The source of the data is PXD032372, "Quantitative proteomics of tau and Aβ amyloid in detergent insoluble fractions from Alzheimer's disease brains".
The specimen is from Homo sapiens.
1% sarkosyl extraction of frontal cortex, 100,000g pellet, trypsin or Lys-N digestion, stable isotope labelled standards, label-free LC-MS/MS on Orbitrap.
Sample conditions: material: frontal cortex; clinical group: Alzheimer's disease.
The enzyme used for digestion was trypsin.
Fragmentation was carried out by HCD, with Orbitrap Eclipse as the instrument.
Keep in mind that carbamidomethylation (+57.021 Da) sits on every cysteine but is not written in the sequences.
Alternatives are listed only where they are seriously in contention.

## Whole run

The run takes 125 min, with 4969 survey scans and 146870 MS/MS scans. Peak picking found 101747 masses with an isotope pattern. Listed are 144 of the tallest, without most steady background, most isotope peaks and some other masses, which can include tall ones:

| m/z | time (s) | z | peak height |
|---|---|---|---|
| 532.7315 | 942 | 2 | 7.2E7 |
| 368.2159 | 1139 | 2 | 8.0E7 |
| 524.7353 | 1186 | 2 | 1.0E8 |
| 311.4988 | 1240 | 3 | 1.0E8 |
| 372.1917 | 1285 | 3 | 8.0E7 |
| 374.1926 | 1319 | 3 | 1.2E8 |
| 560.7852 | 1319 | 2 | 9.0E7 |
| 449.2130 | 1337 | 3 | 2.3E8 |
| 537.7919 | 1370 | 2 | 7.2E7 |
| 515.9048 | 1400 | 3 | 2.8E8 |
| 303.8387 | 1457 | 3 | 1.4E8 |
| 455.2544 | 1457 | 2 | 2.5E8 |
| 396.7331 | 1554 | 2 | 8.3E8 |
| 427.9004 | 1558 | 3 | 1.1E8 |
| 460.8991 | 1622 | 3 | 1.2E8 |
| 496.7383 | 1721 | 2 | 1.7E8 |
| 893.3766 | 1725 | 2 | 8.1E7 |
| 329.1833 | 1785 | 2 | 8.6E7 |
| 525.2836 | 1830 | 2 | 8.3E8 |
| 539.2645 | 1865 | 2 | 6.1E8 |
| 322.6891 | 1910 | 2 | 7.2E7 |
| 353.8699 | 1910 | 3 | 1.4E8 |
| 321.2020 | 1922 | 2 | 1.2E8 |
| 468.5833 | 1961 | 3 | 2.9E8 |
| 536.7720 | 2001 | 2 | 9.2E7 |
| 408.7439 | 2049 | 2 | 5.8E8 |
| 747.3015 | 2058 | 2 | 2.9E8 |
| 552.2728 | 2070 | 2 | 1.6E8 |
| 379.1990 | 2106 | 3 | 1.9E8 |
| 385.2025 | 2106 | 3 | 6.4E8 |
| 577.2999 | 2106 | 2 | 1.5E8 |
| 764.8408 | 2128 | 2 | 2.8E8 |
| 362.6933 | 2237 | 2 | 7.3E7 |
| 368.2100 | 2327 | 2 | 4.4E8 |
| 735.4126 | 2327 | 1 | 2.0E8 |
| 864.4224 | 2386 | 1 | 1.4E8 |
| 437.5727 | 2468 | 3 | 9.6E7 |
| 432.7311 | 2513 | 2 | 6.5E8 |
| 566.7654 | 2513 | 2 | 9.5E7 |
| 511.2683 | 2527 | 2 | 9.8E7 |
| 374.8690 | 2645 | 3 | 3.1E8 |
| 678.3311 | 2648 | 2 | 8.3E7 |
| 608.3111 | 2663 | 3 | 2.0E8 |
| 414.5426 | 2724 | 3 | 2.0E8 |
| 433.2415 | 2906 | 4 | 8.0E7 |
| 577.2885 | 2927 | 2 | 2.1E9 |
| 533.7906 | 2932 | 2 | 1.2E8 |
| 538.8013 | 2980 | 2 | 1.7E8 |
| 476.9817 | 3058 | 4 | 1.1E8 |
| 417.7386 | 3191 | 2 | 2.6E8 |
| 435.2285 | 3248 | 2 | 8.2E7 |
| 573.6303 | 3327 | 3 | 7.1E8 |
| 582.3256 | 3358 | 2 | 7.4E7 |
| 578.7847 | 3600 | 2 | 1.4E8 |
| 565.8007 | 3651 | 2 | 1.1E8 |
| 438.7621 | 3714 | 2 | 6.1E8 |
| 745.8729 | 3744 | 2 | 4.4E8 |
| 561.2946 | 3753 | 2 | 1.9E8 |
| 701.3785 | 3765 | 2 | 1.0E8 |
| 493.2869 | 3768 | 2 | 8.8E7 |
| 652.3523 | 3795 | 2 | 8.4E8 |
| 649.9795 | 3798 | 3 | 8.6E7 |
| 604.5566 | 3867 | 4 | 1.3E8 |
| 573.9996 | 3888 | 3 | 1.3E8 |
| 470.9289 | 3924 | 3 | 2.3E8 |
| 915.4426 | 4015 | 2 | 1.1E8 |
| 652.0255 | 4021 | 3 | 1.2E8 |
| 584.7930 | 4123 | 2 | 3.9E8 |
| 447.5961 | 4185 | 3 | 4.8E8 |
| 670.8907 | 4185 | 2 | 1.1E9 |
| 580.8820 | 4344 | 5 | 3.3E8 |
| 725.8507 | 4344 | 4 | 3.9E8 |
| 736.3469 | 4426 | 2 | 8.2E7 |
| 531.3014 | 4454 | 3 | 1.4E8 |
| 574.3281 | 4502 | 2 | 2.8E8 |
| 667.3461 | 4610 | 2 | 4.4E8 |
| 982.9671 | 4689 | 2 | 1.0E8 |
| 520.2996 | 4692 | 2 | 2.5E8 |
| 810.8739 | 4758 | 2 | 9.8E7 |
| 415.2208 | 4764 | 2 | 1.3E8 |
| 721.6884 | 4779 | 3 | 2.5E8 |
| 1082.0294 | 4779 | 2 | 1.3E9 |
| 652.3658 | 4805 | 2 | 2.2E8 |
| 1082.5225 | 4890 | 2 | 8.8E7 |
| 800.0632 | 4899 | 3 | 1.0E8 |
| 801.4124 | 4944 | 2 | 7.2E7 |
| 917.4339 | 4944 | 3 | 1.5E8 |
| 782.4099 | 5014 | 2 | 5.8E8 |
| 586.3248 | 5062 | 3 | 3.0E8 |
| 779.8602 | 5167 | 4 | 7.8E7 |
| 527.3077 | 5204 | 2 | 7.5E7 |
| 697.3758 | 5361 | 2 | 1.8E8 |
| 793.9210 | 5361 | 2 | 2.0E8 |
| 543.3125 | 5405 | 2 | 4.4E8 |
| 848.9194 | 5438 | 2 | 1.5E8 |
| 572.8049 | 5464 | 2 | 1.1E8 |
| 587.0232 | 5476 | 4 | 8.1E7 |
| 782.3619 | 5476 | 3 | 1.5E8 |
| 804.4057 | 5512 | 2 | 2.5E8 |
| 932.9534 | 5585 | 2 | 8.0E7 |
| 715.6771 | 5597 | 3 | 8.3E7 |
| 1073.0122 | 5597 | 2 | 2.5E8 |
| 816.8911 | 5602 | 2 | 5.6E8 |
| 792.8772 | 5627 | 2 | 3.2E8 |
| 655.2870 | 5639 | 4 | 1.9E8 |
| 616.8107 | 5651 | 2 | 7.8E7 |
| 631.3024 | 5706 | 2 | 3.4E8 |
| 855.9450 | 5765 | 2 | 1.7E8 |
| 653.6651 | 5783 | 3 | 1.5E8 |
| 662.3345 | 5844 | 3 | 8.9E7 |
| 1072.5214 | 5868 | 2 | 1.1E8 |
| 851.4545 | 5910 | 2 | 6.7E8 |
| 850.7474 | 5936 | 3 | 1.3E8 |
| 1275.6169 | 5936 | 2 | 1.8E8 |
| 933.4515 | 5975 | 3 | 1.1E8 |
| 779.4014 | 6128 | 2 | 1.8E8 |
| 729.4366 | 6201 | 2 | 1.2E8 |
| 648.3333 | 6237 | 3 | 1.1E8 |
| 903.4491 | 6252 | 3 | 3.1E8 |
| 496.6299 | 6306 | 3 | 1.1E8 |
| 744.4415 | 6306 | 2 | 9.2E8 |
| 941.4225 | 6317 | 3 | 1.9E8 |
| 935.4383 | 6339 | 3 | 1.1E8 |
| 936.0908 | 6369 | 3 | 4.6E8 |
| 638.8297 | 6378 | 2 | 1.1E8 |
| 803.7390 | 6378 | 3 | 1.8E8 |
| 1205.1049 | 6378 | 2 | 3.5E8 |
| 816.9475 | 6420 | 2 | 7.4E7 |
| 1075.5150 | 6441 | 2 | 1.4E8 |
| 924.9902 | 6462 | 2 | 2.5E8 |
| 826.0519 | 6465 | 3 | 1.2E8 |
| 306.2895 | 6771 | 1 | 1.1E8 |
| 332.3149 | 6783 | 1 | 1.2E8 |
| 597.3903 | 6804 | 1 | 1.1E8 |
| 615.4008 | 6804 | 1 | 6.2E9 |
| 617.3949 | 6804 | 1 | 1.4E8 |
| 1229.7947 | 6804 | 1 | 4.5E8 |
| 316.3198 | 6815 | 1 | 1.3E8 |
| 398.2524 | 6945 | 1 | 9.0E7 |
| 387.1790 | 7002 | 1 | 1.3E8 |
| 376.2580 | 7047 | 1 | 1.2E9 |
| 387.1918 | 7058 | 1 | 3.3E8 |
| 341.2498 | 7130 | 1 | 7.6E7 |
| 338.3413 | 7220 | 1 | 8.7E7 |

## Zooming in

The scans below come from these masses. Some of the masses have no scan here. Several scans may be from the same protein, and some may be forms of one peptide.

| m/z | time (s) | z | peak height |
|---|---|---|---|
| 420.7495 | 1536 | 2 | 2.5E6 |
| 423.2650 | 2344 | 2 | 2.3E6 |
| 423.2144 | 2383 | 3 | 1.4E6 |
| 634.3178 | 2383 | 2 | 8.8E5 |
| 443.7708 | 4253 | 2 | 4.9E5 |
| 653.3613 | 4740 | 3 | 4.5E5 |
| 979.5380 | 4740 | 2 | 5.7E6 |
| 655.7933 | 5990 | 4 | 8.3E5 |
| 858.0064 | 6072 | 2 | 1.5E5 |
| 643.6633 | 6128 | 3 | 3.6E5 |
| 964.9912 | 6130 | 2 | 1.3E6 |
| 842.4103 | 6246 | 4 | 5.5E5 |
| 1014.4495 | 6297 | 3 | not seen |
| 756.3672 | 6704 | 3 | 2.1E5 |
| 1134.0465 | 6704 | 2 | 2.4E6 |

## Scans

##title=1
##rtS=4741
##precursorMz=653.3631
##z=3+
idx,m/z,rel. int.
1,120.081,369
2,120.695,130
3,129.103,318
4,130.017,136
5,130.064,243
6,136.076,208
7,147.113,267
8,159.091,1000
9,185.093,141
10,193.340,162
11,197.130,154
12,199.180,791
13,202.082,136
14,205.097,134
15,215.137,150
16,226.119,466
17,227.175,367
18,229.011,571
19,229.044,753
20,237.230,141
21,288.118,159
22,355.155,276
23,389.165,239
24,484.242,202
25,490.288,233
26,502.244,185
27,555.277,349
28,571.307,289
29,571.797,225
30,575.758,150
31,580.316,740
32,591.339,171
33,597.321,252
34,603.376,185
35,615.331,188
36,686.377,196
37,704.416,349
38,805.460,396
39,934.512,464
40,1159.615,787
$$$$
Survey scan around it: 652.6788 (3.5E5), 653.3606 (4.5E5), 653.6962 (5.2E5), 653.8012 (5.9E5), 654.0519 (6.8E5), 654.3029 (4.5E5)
Best candidate: IITTGELAPQETTITEIK
Estimated confidence: 99%
Alternative assignments: n/a
Fragment matches: y1-H2O = 129.103; y1 = 147.113; a2 = 199.180; PQ internal = 226.119; b2 = 227.175; TGE internal = 288.118; TTGE internal = 389.165; y4 = 490.288; y10-H2O++ = 571.307; y10-NH3++ = 571.797; y10++ = 580.316; b6-H2O = 597.321; y5 = 603.376; b6 = 615.331; y6 = 704.416; y7 = 805.460; y8 = 934.512; y10 = 1159.615

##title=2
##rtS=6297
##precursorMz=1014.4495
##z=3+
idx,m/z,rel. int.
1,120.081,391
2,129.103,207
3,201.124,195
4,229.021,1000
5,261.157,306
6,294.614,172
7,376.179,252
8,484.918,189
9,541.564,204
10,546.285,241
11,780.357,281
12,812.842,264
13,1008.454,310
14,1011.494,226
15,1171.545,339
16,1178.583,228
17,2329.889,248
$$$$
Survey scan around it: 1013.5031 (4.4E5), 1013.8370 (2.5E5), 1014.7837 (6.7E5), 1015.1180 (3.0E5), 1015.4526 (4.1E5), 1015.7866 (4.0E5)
Best candidate: GLIM[+15.9949]TFDADRDEDEVFYDISM[+15.9949]AVDNK
Estimated confidence: 90%
Alternative assignments: n/a
Fragment matches: Imm-F = 120.081; y1-H2O = 129.103; IS internal = 201.124; y2 = 261.157; y3 = 376.179; y5 = 546.285; y7 = 780.357; b14++ = 812.842; y9 = 1008.454; y10 = 1171.545

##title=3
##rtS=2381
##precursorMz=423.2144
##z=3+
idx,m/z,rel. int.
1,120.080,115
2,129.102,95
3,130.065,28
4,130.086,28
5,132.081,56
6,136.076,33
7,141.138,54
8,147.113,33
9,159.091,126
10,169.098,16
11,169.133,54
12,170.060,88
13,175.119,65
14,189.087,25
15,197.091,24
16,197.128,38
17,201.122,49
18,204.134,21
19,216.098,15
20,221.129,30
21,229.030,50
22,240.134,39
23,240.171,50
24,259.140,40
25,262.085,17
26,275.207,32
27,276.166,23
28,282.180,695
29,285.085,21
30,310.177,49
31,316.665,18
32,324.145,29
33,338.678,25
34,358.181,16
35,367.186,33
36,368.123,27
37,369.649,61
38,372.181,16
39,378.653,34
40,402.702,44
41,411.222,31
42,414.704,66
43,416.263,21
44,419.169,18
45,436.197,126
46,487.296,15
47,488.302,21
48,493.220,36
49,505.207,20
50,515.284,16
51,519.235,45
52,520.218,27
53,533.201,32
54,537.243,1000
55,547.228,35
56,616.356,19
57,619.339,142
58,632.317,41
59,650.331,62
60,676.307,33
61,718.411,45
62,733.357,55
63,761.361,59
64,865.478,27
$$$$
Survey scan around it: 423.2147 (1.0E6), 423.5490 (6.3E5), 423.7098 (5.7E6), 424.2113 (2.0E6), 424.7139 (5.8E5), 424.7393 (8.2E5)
Best candidate: WDTFVSQEKK
Estimated confidence: 90%
Alternative assignments: n/a
Fragment matches: Imm-F = 120.080; y1-H2O = 129.102; y1-NH3 = 130.086; y1 = 147.113; Imm-W = 159.091; y2 = 275.207; y5++ = 310.177; y4-NH3 = 515.284; y5 = 619.339; y6 = 718.411; y7 = 865.478

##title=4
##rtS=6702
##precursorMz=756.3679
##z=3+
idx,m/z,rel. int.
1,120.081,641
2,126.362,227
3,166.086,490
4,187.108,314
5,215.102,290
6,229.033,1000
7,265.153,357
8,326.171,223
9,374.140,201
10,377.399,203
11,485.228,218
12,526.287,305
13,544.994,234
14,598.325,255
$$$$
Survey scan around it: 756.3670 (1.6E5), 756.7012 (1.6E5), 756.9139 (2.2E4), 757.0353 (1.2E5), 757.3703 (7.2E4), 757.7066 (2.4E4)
Best candidate: DVAQALSFEDQICTPDLVVF
Estimated confidence: 90%
Alternative assignments: n/a
Fragment matches: Imm-F = 120.081; y1 = 166.086; a2 = 187.108; b2 = 215.102; y2 = 265.153; PDL internal = 326.171; b5 = 485.228; b6 = 598.325

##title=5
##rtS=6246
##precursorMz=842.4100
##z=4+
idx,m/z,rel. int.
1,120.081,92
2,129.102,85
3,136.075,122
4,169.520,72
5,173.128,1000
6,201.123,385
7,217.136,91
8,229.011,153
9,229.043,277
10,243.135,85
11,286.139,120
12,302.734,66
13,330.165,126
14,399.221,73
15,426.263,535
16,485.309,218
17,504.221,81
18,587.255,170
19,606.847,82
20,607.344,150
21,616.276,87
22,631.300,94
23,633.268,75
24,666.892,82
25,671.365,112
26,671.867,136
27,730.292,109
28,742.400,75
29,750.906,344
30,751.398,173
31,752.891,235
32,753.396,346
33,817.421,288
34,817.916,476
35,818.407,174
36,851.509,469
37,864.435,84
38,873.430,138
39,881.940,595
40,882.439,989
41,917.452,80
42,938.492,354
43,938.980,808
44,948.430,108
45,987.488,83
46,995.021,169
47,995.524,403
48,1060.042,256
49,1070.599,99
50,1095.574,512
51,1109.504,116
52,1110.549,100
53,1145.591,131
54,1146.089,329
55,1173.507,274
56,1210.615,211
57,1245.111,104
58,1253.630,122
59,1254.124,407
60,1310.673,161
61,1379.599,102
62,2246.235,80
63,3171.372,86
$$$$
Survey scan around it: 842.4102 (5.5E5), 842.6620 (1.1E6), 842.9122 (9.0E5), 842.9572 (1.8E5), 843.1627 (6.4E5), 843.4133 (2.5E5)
Best candidate: SIESDTDLSETAELIEEYEVFDPTRPRPK
Estimated confidence: 99%
Alternative assignments: n/a
Fragment matches: Imm-F = 120.081; y1-H2O = 129.102; Imm-Y = 136.075; a2 = 173.128; b2 = 201.123; b3 = 330.165; y7++ = 426.263; y10++ = 606.847; b6 = 633.268; y11++ = 671.365; y11++ M+1 = 671.867; b7-H2O = 730.292; y12++ = 752.891; y12++ M+1 = 753.396; y13++ = 817.421; y13++ M+1 = 817.916; y7 = 851.509; y14-NH3++ = 873.430; y14++ = 881.940; y14++ M+1 = 882.439; y15++ = 938.492; b9 = 948.430; y16++ = 995.021; y19++ = 1145.591; y19++ M+1 = 1146.089; y21-NH3++ = 1245.111; y21++ = 1253.630

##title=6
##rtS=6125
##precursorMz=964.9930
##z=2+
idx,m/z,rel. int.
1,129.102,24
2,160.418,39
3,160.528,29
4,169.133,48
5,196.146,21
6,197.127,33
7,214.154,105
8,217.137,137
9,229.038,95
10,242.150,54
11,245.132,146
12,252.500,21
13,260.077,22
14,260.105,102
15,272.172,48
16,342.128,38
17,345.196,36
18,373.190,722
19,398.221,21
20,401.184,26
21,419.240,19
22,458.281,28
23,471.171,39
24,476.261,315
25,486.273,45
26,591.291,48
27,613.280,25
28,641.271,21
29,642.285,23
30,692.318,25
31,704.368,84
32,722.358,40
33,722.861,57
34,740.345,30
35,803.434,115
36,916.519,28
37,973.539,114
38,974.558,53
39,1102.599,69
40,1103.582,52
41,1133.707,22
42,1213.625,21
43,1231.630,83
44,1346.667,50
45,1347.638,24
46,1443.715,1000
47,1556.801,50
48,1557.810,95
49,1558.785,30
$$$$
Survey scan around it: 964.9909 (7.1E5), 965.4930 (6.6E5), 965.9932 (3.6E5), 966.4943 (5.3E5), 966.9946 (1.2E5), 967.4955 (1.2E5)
Best candidate: LMQIPDEEGIVIDGFPR
Estimated confidence: 99%
Alternative assignments: n/a
Fragment matches: QI-CO internal = 214.154; a2 = 217.137; QI internal = 242.150; b2 = 245.132; MQ internal = 260.105; y2 = 272.172; PDE internal = 342.128; a3 = 345.196; b3 = 373.190; y3 = 419.240; a4 = 458.281; PDEE internal = 471.171; y4 = 476.261; b4 = 486.273; y5 = 591.291; y6 = 704.368; y13++ = 722.358; y13++ M+1 = 722.861; y7 = 803.434; y8 = 916.519; y9 = 973.539; y10 = 1102.599; y11-H2O = 1213.625; y11 = 1231.630; y12 = 1346.667; y13 = 1443.715; y14 = 1556.801

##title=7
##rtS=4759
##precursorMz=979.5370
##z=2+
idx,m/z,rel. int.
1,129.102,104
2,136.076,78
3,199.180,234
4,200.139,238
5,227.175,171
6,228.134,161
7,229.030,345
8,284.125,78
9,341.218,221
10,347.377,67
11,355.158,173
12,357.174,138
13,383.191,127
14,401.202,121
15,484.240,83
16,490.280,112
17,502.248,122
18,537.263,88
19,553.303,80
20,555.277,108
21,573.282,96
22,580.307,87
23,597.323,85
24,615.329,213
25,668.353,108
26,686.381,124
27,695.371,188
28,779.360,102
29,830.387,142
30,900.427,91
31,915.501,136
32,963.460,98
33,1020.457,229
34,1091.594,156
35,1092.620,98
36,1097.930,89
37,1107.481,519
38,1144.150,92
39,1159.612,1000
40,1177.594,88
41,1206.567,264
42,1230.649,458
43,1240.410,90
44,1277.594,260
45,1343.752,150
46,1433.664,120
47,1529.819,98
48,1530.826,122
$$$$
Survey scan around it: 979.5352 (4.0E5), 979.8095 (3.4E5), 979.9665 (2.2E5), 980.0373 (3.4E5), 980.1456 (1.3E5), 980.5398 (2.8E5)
The same neutral mass as scan 1, at another charge and at about the same time. Shared peaks include that scan's b2, b6, y4, y10 and y10++.
Best candidate: IITTGELAPQETTITEIK
Estimated confidence: 90%
Alternative assignments: n/a
Fragment matches: y1-H2O = 129.102; a2 = 199.180; b2 = 227.175; PQE internal = 355.158; TGEL internal = 401.202; y4 = 490.280; y10++ = 580.307; b6-H2O = 597.323; b6 = 615.329; y10 = 1159.612; y11 = 1230.649; y12 = 1343.752; y14 = 1529.819; y14 M+1 = 1530.826

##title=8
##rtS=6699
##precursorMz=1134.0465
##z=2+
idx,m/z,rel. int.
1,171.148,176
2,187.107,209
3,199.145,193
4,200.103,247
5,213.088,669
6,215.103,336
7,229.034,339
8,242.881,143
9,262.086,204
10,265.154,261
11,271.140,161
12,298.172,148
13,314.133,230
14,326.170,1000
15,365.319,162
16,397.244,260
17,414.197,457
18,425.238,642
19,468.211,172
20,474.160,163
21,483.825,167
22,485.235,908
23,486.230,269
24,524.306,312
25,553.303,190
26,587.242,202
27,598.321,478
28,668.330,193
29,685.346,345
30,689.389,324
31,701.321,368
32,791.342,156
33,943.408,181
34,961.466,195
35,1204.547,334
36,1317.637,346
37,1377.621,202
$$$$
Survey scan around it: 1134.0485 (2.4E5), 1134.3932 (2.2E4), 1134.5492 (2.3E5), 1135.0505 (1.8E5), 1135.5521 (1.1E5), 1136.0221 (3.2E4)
The same neutral mass as scan 4, in a different charge state and at about the same time. Shared peaks include that scan's b2, b5, b6 and y2.
Best candidate: DVAQALSFEDQICTPDLVVF
Estimated confidence: 99%
Alternative assignments: n/a
Fragment matches: VV-CO internal = 171.148; a2 = 187.107; VV internal = 199.145; AQ internal = 200.103; PD internal = 213.088; b2 = 215.103; CT internal = 262.086; y2 = 265.154; AQA internal = 271.140; TPD internal = 314.133; PDL internal = 326.170; b4 = 414.197; PDLV internal = 425.238; b5-NH3 = 468.211; b5 = 485.235; PDLVV internal = 524.306; b6 = 598.321; b7-NH3 = 668.330; b7 = 685.346; y6 = 689.389; b9 = 961.466; b11 = 1204.547; b12 = 1317.637

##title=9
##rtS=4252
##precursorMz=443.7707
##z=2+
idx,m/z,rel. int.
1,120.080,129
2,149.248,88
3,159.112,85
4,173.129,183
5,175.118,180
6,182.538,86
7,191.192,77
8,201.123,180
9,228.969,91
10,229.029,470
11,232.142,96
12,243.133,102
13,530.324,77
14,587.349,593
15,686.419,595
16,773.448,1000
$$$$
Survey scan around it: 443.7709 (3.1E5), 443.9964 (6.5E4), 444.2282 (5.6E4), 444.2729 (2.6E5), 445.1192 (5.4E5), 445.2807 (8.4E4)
Best candidate: ISVGELLR
Estimated confidence: 99%
Alternative assignments: n/a
Fragment matches: a2 = 173.129; y1 = 175.118; b2 = 201.123; EL internal = 243.133; y4 = 530.324; y5 = 587.349; y6 = 686.419; y7 = 773.448

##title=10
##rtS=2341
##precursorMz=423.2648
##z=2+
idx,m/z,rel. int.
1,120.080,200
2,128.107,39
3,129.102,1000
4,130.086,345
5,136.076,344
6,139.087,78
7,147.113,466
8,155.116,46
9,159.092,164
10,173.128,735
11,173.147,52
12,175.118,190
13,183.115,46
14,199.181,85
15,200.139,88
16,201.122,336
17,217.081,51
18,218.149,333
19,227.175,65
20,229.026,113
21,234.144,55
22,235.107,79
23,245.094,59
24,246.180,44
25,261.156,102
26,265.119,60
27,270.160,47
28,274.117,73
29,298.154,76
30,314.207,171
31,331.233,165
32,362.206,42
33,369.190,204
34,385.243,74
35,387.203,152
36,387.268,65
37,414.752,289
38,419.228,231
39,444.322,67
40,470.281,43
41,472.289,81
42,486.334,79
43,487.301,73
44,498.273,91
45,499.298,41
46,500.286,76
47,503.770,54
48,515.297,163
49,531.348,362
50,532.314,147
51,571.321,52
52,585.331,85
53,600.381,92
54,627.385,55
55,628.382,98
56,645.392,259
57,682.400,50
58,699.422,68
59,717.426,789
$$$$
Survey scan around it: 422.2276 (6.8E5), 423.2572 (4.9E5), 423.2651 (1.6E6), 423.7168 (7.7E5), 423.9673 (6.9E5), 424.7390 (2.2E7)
Best candidate: KWSLIAK
Estimated confidence: 98%
Alternative assignments: n/a
Fragment matches: y1-H2O = 129.102; y1-NH3 = 130.086; y1 = 147.113; Imm-W = 159.092; LI-CO internal = 199.181; y2-H2O = 200.139; y2-NH3 = 201.122; y2 = 218.149; LI internal = 227.175; WS internal = 274.117; b2-NH3 = 298.154; y3-NH3 = 314.207; y3 = 331.233; WSL-H2O internal = 369.190; SLIA internal = 385.243; WSL internal = 387.203; p-NH3++ = 414.752; y4 = 444.322; a4 = 487.301; b4-NH3 = 498.273; WSLI internal = 500.286; b4 = 515.297; y5 = 531.348; b5 = 628.382; b6-NH3 = 682.400; b6 = 699.422; y6 = 717.426

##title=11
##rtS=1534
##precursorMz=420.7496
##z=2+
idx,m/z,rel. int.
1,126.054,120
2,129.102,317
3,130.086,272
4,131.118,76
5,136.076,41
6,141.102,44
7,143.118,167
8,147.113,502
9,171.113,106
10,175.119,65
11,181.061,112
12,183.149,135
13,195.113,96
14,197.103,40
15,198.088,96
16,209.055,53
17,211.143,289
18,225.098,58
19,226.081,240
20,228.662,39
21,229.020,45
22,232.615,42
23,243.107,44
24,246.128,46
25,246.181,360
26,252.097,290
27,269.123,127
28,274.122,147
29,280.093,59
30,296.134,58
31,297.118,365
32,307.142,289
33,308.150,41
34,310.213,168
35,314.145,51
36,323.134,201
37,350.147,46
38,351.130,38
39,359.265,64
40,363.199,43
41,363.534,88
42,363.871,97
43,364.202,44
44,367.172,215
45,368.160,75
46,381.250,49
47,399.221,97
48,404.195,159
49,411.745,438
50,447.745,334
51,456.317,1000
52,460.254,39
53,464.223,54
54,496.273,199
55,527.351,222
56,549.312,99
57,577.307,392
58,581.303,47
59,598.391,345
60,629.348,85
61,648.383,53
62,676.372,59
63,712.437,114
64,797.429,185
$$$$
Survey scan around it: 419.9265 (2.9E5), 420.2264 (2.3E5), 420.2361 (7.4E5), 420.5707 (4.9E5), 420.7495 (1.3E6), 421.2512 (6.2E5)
Best candidate: QNAAPLVK
Estimated confidence: 99%
Alternative assignments: n/a
Fragment matches: y1-H2O = 129.102; y1-NH3 = 130.086; y1 = 147.113; PL-CO internal = 183.149; PL internal = 211.143; b2-H2O = 225.098; b2-NH3 = 226.081; y4++ = 228.662; b2 = 243.107; y2 = 246.181; b3-H2O = 296.134; b3-NH3 = 297.118; PLV internal = 310.213; b3 = 314.145; y3 = 359.265; b4-H2O = 367.172; b4-NH3 = 368.160; APLV internal = 381.250; p-H2O++ = 411.745; y4 = 456.317; b5-H2O = 464.223; y5 = 527.351; b6-H2O = 577.307; y6 = 598.391; b7-H2O = 676.372; y7 = 712.437

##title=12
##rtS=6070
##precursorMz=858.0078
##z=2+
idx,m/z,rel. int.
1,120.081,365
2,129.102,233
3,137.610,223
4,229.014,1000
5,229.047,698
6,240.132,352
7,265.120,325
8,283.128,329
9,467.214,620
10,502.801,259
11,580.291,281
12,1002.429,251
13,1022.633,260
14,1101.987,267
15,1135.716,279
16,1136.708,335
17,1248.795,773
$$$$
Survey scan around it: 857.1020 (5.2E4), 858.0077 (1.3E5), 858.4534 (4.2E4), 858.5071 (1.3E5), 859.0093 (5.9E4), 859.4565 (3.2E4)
Best candidate: KPVIPVLSSTILPSTY
Estimated confidence: 85%
Alternative assignments: n/a
Fragment matches: y2-H2O = 265.120; y2 = 283.128; y4 = 467.214; b10-H2O++ = 502.801; y5 = 580.291; b10 = 1022.633; b11 = 1135.716; b12 = 1248.795

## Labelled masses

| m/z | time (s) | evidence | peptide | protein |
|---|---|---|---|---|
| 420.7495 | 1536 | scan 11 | QNAAPLVK | AK5 |
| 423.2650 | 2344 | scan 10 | KWSLIAK | AK5 (or a close relative) |
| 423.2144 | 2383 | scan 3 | WDTFVSQEKK | AK5 |
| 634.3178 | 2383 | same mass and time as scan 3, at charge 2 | WDTFVSQEKK | AK5 |
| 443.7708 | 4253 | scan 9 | ISVGELLR | AK5 |
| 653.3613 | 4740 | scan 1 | IITTGELAPQETTITEIK | AK5 |
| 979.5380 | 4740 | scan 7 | IITTGELAPQETTITEIK | AK5 |
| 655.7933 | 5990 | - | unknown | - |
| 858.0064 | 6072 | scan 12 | KPVIPVLSSTILPSTY | PIK3R4 |
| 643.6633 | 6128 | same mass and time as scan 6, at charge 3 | LMQIPDEEGIVIDGFPR | AK5 |
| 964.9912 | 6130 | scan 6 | LMQIPDEEGIVIDGFPR | AK5 |
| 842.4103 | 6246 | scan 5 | SIESDTDLSETAELIEEYEVFDPTRPRPK | AK5 |
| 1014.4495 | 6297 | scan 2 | GLIM[+15.9949]TFDADRDEDEVFYDISM[+15.9949]AVDNK | AK5 |
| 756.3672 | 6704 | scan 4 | DVAQALSFEDQICTPDLVVF | AK5 |
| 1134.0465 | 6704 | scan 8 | DVAQALSFEDQICTPDLVVF | AK5 |

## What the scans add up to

- Scans 1, 2, 3, 4, 5, 6, 7, 8, 9, 10 and 11: 9 peptides of Adenylate kinase isoenzyme 5 (AK5, Q9Y6K8). These scans cover residues 56-65, 105-133, 161-168, 179-203, 206-242, 280-287 and 293-318 of its 562 residues. 1 of the peptides could also come from a close relative.